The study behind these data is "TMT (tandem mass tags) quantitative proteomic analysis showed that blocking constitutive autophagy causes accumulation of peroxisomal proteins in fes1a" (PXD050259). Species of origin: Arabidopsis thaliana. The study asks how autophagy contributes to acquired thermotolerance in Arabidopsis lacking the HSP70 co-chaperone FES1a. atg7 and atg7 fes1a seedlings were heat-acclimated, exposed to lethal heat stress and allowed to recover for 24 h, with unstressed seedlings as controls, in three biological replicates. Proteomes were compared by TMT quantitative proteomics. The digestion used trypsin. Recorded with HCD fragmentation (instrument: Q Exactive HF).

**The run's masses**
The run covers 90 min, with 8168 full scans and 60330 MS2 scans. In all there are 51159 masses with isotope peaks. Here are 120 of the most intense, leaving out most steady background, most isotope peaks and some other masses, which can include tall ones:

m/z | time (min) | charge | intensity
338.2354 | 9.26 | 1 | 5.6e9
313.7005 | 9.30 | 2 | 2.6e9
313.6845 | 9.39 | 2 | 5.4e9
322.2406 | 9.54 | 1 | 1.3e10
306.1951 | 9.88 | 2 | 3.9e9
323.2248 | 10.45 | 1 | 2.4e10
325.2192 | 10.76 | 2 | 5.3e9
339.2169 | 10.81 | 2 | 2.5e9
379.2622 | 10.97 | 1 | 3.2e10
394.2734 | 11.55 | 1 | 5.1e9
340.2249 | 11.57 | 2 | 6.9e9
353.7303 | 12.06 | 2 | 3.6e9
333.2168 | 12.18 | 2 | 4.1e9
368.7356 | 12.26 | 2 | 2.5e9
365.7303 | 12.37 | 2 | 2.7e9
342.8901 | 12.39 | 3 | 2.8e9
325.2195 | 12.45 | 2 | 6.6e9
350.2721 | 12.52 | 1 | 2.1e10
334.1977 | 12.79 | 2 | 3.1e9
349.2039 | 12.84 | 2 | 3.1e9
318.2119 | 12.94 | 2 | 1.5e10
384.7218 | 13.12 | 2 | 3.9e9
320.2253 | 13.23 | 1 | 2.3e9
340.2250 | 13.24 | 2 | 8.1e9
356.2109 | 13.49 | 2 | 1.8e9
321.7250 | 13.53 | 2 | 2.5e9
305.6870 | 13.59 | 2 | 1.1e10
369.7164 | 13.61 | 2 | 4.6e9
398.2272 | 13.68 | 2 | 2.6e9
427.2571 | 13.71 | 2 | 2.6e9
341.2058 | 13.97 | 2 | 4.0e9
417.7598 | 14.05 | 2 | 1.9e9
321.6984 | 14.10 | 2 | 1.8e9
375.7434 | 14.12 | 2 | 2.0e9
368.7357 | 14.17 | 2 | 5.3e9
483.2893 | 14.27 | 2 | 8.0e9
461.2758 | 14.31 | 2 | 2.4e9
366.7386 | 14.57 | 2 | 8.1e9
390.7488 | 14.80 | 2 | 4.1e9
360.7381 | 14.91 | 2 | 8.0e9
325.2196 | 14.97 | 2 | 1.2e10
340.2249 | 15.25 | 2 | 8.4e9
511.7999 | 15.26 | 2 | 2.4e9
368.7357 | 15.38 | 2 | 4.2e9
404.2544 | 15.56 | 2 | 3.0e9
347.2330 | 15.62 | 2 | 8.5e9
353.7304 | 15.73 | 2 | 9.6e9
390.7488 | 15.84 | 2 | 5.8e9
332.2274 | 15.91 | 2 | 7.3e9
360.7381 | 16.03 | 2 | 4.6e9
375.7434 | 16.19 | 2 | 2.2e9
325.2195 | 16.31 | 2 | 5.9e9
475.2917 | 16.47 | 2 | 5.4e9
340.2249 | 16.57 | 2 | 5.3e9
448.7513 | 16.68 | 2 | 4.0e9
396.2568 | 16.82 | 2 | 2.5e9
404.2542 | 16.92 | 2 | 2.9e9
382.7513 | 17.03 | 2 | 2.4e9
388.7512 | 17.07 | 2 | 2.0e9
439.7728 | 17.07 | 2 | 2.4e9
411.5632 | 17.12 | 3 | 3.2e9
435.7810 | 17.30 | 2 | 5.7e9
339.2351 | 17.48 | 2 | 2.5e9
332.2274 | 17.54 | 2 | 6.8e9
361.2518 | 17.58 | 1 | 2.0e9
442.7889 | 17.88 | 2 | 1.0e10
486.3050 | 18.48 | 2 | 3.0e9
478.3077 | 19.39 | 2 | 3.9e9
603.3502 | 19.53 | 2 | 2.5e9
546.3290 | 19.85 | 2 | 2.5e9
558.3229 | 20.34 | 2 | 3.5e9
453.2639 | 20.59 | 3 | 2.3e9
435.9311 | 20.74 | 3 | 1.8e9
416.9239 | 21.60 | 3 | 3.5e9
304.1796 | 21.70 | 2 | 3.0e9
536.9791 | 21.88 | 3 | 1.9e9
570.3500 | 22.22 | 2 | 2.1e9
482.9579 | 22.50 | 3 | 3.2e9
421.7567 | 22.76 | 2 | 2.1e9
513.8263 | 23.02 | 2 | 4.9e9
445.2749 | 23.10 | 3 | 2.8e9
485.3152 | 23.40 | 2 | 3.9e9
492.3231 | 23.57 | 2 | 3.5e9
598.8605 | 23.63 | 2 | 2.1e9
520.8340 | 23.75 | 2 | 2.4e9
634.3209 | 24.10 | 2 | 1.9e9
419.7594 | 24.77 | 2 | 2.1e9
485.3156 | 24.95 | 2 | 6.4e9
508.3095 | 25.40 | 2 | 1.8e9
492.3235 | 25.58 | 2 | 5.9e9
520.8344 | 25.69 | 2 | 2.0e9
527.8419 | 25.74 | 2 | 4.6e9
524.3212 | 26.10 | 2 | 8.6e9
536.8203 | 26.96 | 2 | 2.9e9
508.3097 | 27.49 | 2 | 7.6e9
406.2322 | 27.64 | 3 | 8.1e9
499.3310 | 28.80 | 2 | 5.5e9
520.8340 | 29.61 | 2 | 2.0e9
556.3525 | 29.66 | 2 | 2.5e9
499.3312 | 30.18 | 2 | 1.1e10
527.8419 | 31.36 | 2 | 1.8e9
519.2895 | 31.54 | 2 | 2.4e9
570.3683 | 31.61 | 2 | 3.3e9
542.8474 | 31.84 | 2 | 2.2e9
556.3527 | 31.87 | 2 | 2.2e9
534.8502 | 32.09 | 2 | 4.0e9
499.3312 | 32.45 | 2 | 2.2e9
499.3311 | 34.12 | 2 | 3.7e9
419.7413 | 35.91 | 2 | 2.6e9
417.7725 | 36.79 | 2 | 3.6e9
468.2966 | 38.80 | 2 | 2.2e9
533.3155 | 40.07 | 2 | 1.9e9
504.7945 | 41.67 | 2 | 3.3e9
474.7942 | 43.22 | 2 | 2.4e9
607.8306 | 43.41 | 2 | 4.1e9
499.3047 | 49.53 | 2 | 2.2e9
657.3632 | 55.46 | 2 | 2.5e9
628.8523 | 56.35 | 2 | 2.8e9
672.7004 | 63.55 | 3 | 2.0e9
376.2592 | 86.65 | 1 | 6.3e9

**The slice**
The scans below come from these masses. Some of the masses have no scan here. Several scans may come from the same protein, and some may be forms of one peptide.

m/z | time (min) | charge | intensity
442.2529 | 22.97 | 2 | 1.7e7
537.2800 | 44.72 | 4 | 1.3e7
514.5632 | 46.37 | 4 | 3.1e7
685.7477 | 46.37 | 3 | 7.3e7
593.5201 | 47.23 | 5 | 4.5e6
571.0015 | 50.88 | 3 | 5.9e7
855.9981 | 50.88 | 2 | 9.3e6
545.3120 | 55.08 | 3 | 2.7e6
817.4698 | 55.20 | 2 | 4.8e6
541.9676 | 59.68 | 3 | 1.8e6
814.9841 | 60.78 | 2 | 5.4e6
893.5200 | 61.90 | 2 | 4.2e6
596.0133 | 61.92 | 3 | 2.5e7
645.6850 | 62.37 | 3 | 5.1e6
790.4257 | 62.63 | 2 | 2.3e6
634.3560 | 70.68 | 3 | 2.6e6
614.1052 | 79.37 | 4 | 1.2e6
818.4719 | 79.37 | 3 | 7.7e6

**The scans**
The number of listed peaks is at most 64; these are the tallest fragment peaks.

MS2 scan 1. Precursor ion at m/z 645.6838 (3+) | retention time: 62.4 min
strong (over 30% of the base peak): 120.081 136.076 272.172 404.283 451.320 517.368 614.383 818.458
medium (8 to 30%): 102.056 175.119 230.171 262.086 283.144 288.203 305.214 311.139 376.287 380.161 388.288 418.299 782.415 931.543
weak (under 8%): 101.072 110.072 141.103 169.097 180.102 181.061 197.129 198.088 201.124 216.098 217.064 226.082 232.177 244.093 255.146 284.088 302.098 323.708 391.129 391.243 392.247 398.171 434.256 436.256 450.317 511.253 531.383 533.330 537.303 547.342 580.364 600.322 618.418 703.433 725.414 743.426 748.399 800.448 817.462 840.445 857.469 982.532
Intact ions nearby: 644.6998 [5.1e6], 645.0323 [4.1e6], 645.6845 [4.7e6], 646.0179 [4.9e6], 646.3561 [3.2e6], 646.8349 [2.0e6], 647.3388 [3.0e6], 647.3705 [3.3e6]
Assignment: [TMTpro]-VLEGDLM[Oxidation]NEYK[TMTpro]
Certainty: 99%
Close rivals: none
From: MLP-like protein 43 (MLP43, Q9SSK5)
Peaks accounted for: [(818.458, "b5"), (451.320, "y1"), (614.383, "y2"), (404.283, "b1"), (136.076, "Y immonium"), (517.368, "b2"), (305.214, "whole tag"), (931.543, "b6"), (102.056, "E immonium"), (376.287, "a1"), (262.086, "internal M[Oxidation]N"), (226.082, "internal NE-H2O"), (857.469, "y4"), (703.433, "b4"), (743.426, "y3"), (244.093, "internal NE"), (800.448, "b5-H2O"), (618.418, "a3"), (725.414, "y3-H2O"), (284.088, "internal EGD-H2O"), (216.098, "internal NE-CO"), (391.129, "internal M[Oxidation]NE"), (840.445, "y4-NH3"), (302.098, "internal EGD")]

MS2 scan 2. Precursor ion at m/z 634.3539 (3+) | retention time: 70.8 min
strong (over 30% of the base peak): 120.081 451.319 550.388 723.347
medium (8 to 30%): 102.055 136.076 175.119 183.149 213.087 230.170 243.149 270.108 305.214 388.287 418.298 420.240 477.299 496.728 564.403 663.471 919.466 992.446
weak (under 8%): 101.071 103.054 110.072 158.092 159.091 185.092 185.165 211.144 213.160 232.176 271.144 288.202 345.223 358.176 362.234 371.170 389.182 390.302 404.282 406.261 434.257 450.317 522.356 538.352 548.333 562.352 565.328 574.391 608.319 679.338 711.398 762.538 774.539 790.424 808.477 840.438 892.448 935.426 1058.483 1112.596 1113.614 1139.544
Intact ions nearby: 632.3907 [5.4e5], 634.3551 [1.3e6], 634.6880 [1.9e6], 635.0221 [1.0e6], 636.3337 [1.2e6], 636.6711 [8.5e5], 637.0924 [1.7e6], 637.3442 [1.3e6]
Assignment: [TMTpro]-DSTDPDGFVLVK[TMTpro]
Certainty: 99%
Close rivals: none
From: Protein KINASE OF THE OUTER CHLOROPLAST MEMBRANE 1 (KOC1, Q8RWX4)
Peaks accounted for: [(451.319, "y1"), (120.081, "F immonium"), (723.347, "b4"), (550.388, "y2"), (992.446, "b7"), (305.214, "whole tag"), (663.471, "y3"), (213.087, "internal DP"), (270.108, "internal PDG"), (420.240, "b1"), (185.165, "internal VL-CO"), (935.426, "b6"), (608.319, "b3"), (213.160, "internal VL"), (185.092, "internal DP-CO"), (762.538, "y4")]

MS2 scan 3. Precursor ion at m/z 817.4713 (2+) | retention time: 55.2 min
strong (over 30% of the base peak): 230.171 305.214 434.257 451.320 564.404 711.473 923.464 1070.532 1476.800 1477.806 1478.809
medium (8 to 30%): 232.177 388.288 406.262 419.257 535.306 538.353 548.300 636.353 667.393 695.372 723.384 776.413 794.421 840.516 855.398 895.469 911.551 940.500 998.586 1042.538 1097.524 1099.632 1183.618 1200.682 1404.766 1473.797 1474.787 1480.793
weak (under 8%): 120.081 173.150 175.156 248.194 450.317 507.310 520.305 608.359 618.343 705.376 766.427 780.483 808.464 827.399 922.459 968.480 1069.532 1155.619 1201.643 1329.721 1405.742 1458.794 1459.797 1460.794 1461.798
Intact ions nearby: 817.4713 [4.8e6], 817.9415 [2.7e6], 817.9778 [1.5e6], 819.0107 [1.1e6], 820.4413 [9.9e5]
Assignment: [TMTpro]-ETTSAEFLK[TMTpro]
Certainty: 99%
Close rivals: none
From: RRM domain-containing protein (C24_LOCUS24044, A0A5S9Y9L8)
Peaks accounted for: [(451.320, "y1"), (923.464, "b6"), (434.257, "b1"), (1070.532, "b7"), (305.214, "whole tag"), (711.473, "y3"), (564.404, "y2"), (794.421, "b5"), (723.384, "b4"), (1183.618, "b8"), (535.306, "b2"), (636.353, "b3"), (840.516, "y4"), (998.586, "y6"), (406.262, "a1"), (911.551, "y5"), (1200.682, "y8"), (1042.538, "a7"), (1099.632, "y7"), (895.469, "a6"), (776.413, "b5-H2O"), (120.081, "F immonium"), (766.427, "a5"), (705.376, "b4-H2O"), (608.359, "a3"), (618.343, "b3-H2O"), (808.464, "p-H2O++"), (1155.619, "a8"), (507.310, "a2")]

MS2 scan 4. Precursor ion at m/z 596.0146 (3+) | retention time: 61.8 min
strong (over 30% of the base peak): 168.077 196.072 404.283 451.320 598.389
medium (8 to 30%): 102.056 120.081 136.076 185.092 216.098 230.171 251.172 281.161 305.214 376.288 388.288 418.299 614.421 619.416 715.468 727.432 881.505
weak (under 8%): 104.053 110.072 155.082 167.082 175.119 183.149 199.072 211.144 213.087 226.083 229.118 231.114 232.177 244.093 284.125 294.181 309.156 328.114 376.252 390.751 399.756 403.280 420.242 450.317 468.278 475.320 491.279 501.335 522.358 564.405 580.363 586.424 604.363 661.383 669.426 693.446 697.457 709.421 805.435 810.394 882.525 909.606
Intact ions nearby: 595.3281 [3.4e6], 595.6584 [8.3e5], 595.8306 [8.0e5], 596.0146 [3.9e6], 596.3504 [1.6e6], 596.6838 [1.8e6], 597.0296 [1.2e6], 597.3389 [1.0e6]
Assignment: [TMTpro]-VPLTTNEEFK[TMTpro]
Certainty: 99%
Close rivals: none
From: Methylmalonate-semialdehyde dehydrogenase [acylating], mitochondrial (ALDH6B2, Q0WM29)
Peaks accounted for: [(404.283, "b1"), (451.320, "y1"), (598.389, "y2"), (614.421, "b3"), (305.214, "whole tag"), (120.081, "F immonium"), (376.288, "a1"), (216.098, "internal TN"), (102.056, "E immonium"), (715.468, "b4"), (727.432, "y3"), (697.457, "b4-H2O"), (183.149, "internal PL-CO"), (244.093, "internal NE"), (226.083, "internal NE-H2O"), (586.424, "a3"), (211.144, "internal PL"), (709.421, "y3-H2O"), (501.335, "b2")]

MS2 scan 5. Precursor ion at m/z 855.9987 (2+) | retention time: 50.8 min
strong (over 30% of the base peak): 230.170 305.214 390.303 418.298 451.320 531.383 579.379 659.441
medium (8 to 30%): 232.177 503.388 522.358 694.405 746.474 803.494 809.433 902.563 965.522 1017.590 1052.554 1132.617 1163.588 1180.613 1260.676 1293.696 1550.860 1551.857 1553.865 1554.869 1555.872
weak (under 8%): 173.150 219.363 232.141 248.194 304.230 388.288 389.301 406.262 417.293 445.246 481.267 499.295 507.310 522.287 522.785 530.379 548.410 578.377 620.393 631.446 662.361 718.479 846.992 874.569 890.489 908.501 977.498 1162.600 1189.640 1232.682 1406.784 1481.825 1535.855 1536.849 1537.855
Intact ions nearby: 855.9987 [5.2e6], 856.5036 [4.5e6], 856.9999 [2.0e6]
Assignment: [TMTpro]-LIQSGVDDGAK[TMTpro]
Certainty: 99%
Close rivals: none
From: Methylmalonate-semialdehyde dehydrogenase [acylating], mitochondrial (ALDH6B2, Q0WM29)
Peaks accounted for: [(418.298, "b1"), (579.379, "y3"), (531.383, "b2"), (451.320, "y1"), (305.214, "whole tag"), (659.441, "b3"), (390.303, "a1"), (694.405, "y4"), (1132.617, "b8"), (1052.554, "y8"), (809.433, "y5"), (1017.590, "b7"), (965.522, "y7"), (803.494, "b5"), (746.474, "b4"), (902.563, "b6"), (1293.696, "y10"), (1180.613, "y9"), (1163.588, "y9-NH3"), (522.358, "y2"), (503.388, "a2"), (1260.676, "b10"), (631.446, "a3"), (874.569, "a6"), (1189.640, "b9"), (908.501, "y6"), (1162.600, "y9-H2O"), (846.992, "p-H2O++"), (1232.682, "a10"), (718.479, "a4"), (890.489, "y6-H2O")]

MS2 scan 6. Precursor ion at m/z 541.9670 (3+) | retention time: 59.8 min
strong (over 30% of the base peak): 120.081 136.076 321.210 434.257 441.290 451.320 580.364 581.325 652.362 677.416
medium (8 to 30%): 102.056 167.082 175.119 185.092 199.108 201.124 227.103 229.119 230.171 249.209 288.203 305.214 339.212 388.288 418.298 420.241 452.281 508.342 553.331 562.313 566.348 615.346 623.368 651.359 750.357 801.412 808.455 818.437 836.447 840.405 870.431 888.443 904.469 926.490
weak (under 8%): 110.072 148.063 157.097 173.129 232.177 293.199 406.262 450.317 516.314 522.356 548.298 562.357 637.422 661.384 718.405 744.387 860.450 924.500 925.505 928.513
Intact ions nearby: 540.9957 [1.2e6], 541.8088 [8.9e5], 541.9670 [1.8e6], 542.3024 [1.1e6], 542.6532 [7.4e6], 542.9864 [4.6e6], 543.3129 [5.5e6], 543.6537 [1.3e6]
Assignment: [TMTpro]-FYEGSLGDK[TMTpro]
Certainty: 98%
Close rivals: none
From: Protein KINASE OF THE OUTER CHLOROPLAST MEMBRANE 1 (KOC1, Q8RWX4)
Peaks accounted for: [(451.320, "y1"), (136.076, "Y immonium"), (120.081, "F immonium"), (305.214, "whole tag"), (623.368, "y3"), (452.281, "b1"), (615.346, "b2"), (102.056, "E immonium"), (870.431, "b5-H2O"), (566.348, "y2"), (801.412, "b4"), (888.443, "b5"), (744.387, "b3"), (860.450, "a5")]
Probable second peptide in the scan: [TMTpro]-AADVGADLVGK[TMTpro], charge 3, m/z 541.99; its peaks: y2 508.342, b3 562.313, b4 661.384, b5 718.405, b7 904.469

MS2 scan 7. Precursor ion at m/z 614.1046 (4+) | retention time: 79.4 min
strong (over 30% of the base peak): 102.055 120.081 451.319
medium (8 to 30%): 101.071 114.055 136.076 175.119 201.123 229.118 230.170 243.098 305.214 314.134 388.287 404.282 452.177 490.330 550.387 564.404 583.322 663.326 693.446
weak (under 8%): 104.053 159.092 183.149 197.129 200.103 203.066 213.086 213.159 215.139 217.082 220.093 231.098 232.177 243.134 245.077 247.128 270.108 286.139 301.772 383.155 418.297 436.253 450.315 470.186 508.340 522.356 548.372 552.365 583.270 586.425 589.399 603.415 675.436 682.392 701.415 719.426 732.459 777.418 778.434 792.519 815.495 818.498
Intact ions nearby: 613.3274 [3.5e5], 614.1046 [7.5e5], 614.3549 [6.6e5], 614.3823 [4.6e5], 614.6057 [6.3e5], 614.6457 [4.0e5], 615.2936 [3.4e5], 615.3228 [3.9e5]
Assignment: [Acetyl]-AEASSLVGK[TMTpro]LETEVEIK[TMTpro]
Certainty: 90%
Close rivals: none
From: MLP-like protein 43 (MLP43, Q9SSK5)
Peaks accounted for: [(451.319, "y1"), (102.055, "E immonium"), (243.098, "b2"), (564.404, "y2"), (305.214, "whole tag"), (314.134, "b3"), (693.446, "y3"), (114.055, "b1"), (732.459, "internal GK[TMTpro]LE"), (470.186, "b5-H2O"), (589.399, "internal VGK[TMTpro]"), (583.270, "b6-H2O"), (792.519, "y4"), (383.155, "b4-H2O"), (675.436, "y3-H2O"), (603.415, "internal GK[TMTpro]L"), (286.139, "a3")]

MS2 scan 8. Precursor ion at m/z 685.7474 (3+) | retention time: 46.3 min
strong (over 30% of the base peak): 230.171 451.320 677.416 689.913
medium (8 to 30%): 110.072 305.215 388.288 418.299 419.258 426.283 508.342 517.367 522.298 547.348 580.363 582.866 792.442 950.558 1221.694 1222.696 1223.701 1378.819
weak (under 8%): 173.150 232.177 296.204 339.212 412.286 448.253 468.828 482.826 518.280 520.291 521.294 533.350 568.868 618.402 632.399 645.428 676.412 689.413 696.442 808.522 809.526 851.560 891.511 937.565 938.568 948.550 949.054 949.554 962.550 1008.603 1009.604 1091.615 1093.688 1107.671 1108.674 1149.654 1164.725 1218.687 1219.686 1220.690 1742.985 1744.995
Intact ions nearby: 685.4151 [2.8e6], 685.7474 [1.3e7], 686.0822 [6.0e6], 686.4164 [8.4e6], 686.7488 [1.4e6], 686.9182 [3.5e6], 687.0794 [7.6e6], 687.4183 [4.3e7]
Assignment: [TMTpro]-NK[TMTpro]IEAVDPEK[TMTpro]
Certainty: 99%
Close rivals: none
From: MLP-like protein 43 (MLP43, Q9SSK5)
Peaks accounted for: [(677.416, "y3"), (451.320, "y1"), (689.913, "b7++"), (547.348, "b4++"), (305.215, "whole tag"), (582.866, "b5++"), (792.442, "y4"), (426.283, "b2++"), (1378.819, "b7"), (419.258, "b1"), (580.363, "y2"), (482.826, "b3++"), (632.399, "b6++"), (962.550, "y6"), (1093.688, "b4"), (851.560, "b2"), (1164.725, "b5"), (339.212, "y3++"), (891.511, "y5")]

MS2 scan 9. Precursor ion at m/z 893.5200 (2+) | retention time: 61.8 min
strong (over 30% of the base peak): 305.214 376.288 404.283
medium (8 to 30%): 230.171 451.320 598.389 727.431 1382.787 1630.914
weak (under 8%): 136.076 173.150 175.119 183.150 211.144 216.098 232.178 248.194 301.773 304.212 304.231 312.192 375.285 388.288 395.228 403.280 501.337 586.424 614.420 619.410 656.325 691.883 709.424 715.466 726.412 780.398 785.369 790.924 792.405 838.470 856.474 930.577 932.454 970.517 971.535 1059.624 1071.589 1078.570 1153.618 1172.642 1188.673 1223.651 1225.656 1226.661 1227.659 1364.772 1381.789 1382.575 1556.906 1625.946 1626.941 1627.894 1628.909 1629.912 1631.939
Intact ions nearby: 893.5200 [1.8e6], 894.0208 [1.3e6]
Same neutral mass as scan 4, in a different charge state and at about the same time. Recurring here: scan 4's b1, b2, b3, b4, y1, y2 and y3.
Assignment: [TMTpro]-VPLTTNEEFK[TMTpro]
Certainty: 99%
Close rivals: none
From: Methylmalonate-semialdehyde dehydrogenase [acylating], mitochondrial (ALDH6B2, Q0WM29)
Peaks accounted for: [(404.283, "b1"), (376.288, "a1"), (305.214, "whole tag"), (451.320, "y1"), (598.389, "y2"), (727.431, "y3"), (856.474, "y4"), (970.517, "y5"), (614.420, "b3"), (183.150, "internal PL-CO"), (211.144, "internal PL"), (656.325, "internal PLTTNE"), (586.424, "a3"), (715.466, "b4"), (312.192, "internal PLT"), (216.098, "internal TN"), (709.424, "y3-H2O"), (501.337, "b2"), (838.470, "y4-H2O"), (691.883, "y9++")]

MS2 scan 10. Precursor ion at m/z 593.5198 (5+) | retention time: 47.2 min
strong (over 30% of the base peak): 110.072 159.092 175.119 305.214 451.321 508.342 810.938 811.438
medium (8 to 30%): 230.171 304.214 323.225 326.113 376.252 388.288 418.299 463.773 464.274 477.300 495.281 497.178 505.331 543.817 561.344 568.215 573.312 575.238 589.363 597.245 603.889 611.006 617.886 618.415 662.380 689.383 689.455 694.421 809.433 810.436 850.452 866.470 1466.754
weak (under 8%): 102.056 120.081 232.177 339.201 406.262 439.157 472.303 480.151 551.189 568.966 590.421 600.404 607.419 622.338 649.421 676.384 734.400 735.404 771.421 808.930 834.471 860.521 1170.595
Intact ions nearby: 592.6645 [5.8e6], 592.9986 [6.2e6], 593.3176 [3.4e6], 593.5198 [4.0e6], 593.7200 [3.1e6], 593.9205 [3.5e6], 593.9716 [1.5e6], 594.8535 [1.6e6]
Assignment: [TMTpro]-ATPDK[TMTpro]IHGC[Carbamidomethyl]ELHEGDWGK[TMTpro] selected as M+1
Certainty: 99%
Close rivals: none
From: MLP-like protein 43 (MLP43, Q9SSK5)
Peaks accounted for: [(110.072, "H immonium"), (508.342, "y2"), (451.321, "y1"), (305.214, "whole tag"), (159.092, "W immonium"), (561.344, "b5++"), (573.312, "b10+++"), (617.886, "b6++"), (477.300, "b2"), (694.421, "y3"), (850.452, "b10-H2O++"), (376.252, "b1"), (689.383, "b4"), (611.006, "b11+++"), (866.470, "y5"), (439.157, "internal HEGD"), (339.201, "y3-NH3++"), (102.056, "E immonium")]

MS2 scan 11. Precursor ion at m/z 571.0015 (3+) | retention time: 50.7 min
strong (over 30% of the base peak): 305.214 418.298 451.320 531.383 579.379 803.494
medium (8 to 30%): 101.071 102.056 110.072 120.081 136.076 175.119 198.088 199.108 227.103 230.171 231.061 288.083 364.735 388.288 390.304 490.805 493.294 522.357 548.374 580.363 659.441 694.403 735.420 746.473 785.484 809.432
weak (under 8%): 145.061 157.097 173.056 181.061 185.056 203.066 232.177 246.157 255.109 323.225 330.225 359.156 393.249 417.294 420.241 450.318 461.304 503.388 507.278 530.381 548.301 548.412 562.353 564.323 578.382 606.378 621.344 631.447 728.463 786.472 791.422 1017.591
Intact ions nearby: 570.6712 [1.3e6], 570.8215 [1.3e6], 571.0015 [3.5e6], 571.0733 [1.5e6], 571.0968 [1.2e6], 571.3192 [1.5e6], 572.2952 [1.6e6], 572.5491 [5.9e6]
Same neutral mass as scan 5, in a different charge state and at about the same time. The peaks in common include that scan's b4, b5, b7, y1, y2, y3, y4 and y5.
Assignment: [TMTpro]-LIQSGVDDGAK[TMTpro]
Certainty: 99%
Close rivals: none
From: Methylmalonate-semialdehyde dehydrogenase [acylating], mitochondrial (ALDH6B2, Q0WM29)
Peaks accounted for: [(451.320, "y1"), (418.298, "b1"), (531.383, "b2"), (305.214, "whole tag"), (803.494, "b5"), (579.379, "y3"), (659.441, "b3"), (101.071, "Q immonium"), (522.357, "y2"), (390.304, "a1"), (809.432, "y5"), (694.403, "y4"), (746.473, "b4"), (231.061, "internal DD"), (288.083, "internal DDG"), (785.484, "b5-H2O"), (157.097, "internal GV"), (786.472, "b5-NH3"), (503.388, "a2"), (145.061, "internal SG"), (791.422, "y5-H2O"), (203.066, "internal DD-CO"), (631.447, "a3"), (173.056, "internal DG"), (1017.591, "b7"), (562.353, "y3-NH3"), (728.463, "b4-H2O"), (359.156, "internal SGVD")]

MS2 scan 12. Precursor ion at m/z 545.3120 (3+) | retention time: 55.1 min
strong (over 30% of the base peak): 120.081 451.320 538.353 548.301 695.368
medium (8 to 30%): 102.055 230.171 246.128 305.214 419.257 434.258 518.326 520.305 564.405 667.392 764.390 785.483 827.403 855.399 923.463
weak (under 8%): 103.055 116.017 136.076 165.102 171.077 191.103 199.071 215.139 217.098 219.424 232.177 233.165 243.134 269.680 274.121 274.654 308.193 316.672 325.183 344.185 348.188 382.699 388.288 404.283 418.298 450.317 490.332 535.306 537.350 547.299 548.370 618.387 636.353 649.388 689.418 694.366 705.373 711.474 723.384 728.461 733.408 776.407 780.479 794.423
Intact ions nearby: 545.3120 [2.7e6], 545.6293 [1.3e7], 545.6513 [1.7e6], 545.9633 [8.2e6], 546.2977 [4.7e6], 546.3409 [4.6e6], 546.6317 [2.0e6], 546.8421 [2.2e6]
Same neutral mass as scan 3, at another charge and at about the same time. Recurring here: that scan's b2, b3, b4, b5, b6, y1, y2 and y3.
Assignment: [TMTpro]-ETTSAEFLK[TMTpro]
Certainty: 90%
Close rivals: none
From: RRM domain-containing protein (C24_LOCUS24044, A0A5S9Y9L8)
Peaks accounted for: [(120.081, "F immonium"), (451.320, "y1"), (305.214, "whole tag"), (102.055, "E immonium"), (564.405, "y2"), (434.258, "b1"), (923.463, "b6"), (705.373, "b4-H2O"), (723.384, "b4"), (794.423, "b5"), (636.353, "b3"), (776.407, "b5-H2O"), (535.306, "b2"), (711.474, "y3")]
Probable second peptide in the scan: [TMTpro]-NEFC[Carbamidomethyl]LESK[TMTpro], charge 3, m/z 545.63; its peaks: y2 538.353, b2 548.301, y3 667.392, b3 695.368, y4 780.479, b4 855.399

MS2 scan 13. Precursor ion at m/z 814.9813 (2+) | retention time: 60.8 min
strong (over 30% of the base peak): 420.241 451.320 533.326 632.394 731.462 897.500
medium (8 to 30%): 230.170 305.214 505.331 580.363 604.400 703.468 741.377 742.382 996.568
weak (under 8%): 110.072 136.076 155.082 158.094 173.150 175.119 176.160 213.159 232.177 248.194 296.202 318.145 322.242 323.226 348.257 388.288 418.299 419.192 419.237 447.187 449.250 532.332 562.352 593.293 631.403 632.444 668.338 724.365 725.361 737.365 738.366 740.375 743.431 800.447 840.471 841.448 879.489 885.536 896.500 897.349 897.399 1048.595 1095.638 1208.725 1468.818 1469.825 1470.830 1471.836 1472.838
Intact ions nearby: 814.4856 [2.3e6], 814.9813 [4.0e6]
Assignment: [TMTpro]-DIVVPGYEK[TMTpro] selected as M+1
Certainty: 99%
Close rivals: none
From: Methylmalonate-semialdehyde dehydrogenase [acylating], mitochondrial (ALDH6B2, Q0WM29)
Peaks accounted for: [(897.500, "y5"), (632.394, "b3"), (420.241, "b1"), (731.462, "b4"), (533.326, "b2"), (451.320, "y1"), (305.214, "whole tag"), (604.400, "a3"), (580.363, "y2"), (996.568, "y6"), (505.331, "a2"), (703.468, "a4"), (800.447, "y4"), (447.187, "internal PGYE"), (743.431, "y3"), (879.489, "y5-H2O"), (318.145, "internal PGY"), (1095.638, "y7"), (136.076, "Y immonium"), (155.082, "internal PG"), (885.536, "b6"), (562.352, "y2-H2O"), (1208.725, "y8"), (1048.595, "b7"), (213.159, "internal IV"), (449.250, "y5++")]

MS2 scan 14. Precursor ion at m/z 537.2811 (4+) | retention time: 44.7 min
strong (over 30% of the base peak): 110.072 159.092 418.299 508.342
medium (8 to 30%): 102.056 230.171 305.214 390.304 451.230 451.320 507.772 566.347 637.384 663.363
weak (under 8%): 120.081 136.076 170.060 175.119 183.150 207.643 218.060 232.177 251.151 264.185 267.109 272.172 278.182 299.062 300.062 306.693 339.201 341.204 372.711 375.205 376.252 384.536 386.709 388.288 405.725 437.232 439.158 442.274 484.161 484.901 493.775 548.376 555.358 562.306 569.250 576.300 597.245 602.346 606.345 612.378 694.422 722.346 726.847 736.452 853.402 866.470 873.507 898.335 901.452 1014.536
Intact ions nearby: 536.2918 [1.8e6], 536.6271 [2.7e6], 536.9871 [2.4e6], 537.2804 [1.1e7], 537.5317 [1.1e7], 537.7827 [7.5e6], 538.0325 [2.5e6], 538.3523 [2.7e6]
Assignment: [TMTpro]-IHGC[Carbamidomethyl]ELHEGDWGK[TMTpro]
Certainty: 99%
Close rivals: none
From: MLP-like protein 43 (MLP43, Q9SSK5)
Peaks accounted for: [(110.072, "H immonium"), (159.092, "W immonium"), (508.342, "y2"), (418.299, "b1"), (451.320, "y1"), (451.230, "b5++"), (305.214, "whole tag"), (390.304, "a1"), (507.772, "b6++"), (102.056, "E immonium"), (278.182, "b2++"), (386.709, "b4++"), (901.452, "b5"), (1014.536, "b6"), (694.422, "y3"), (439.158, "internal HEGD"), (555.358, "b2"), (484.901, "b10+++"), (306.693, "b3++"), (267.109, "internal HE"), (339.201, "y3-NH3++"), (726.847, "b10++"), (576.300, "b7++"), (612.378, "b3"), (866.470, "y5"), (218.060, "internal GC[Carbamidomethyl]"), (384.536, "b7+++"), (484.161, "internal HGC[Carbamidomethyl]E"), (251.151, "internal LH")]
Probable second peptide in the scan: [TMTpro]-ATEGPIVADK[TMTpro], charge 3, m/z 536.99; its peaks: y2 566.347, b3 606.345, y3 637.384, b4 663.363, y4 736.452

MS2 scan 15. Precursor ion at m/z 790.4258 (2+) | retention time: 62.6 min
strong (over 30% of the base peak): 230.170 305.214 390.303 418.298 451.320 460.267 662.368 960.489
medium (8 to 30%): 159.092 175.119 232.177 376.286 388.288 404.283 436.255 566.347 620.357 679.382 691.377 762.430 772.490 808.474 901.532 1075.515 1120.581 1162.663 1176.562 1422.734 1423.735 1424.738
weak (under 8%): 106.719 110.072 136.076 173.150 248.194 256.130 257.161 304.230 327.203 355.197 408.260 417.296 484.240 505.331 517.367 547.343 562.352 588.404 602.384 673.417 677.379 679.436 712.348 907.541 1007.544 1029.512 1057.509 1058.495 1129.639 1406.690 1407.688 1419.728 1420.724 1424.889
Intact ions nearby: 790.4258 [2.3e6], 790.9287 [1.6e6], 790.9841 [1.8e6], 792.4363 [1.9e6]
Assignment: [TMTpro]-VTN[Deamidated]GLASGDWVR
Certainty: 99%
Close rivals: none
From: Protein KINASE OF THE OUTER CHLOROPLAST MEMBRANE 1 (KOC1, Q8RWX4)
Peaks accounted for: [(960.489, "y9"), (305.214, "whole tag"), (460.267, "y3"), (175.119, "y1"), (404.283, "b1"), (620.357, "b3"), (159.092, "W immonium"), (376.286, "a1"), (1075.515, "y10"), (1176.562, "y11"), (1120.581, "b9"), (505.331, "b2"), (677.379, "b4"), (257.161, "y2-NH3"), (1058.495, "y10-NH3"), (1057.509, "y10-H2O")]

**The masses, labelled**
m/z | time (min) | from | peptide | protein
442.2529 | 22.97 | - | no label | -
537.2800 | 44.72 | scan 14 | [TMTpro]-IHGC[Carbamidomethyl]ELHEGDWGK[TMTpro] | MLP43
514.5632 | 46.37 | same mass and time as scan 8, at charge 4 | [TMTpro]-NK[TMTpro]IEAVDPEK[TMTpro] | MLP43
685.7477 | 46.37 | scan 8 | [TMTpro]-NK[TMTpro]IEAVDPEK[TMTpro] | MLP43
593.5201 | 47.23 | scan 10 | [TMTpro]-ATPDK[TMTpro]IHGC[Carbamidomethyl]ELHEGDWGK[TMTpro] selected as M+1 | MLP43
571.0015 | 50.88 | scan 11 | [TMTpro]-LIQSGVDDGAK[TMTpro] | ALDH6B2
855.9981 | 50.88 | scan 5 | [TMTpro]-LIQSGVDDGAK[TMTpro] | ALDH6B2
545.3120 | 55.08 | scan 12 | [TMTpro]-ETTSAEFLK[TMTpro] | RRM domain-containing protein (A0A5S9Y9L8)
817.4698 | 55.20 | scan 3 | [TMTpro]-ETTSAEFLK[TMTpro] | RRM domain-containing protein (A0A5S9Y9L8)
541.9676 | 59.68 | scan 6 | [TMTpro]-FYEGSLGDK[TMTpro] | KOC1
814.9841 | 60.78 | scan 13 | [TMTpro]-DIVVPGYEK[TMTpro] selected as M+1 | ALDH6B2
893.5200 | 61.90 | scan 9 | [TMTpro]-VPLTTNEEFK[TMTpro] | ALDH6B2
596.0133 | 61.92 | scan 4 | [TMTpro]-VPLTTNEEFK[TMTpro] | ALDH6B2
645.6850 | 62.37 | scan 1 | [TMTpro]-VLEGDLM[Oxidation]NEYK[TMTpro] | MLP43
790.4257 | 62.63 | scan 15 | [TMTpro]-VTN[Deamidated]GLASGDWVR | KOC1
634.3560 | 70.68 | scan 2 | [TMTpro]-DSTDPDGFVLVK[TMTpro] | KOC1
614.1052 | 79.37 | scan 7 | [Acetyl]-AEASSLVGK[TMTpro]LETEVEIK[TMTpro] | MLP43
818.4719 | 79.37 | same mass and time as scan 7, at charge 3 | [Acetyl]-AEASSLVGK[TMTpro]LETEVEIK[TMTpro] | MLP43

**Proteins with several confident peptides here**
- Scans 1, 7, 8, 10 and 14: 5 peptides of MLP-like protein 43 (MLP43, Q9SSK5). These scans cover residues 2-18, 38-55, 75-84 and 91-101 of its 158 residues.
- Scans 2, 6 and 15: 3 peptides of Protein KINASE OF THE OUTER CHLOROPLAST MEMBRANE 1 (KOC1, Q8RWX4). These scans cover residues 123-131, 375-386 and 404-415 of its 611 residues.
- Scans 4, 5, 9, 11 and 13: 3 peptides of Methylmalonate-semialdehyde dehydrogenase [acylating], mitochondrial (ALDH6B2, Q0WM29). These scans cover residues 145-154, 444-454 and 461-469 of its 607 residues.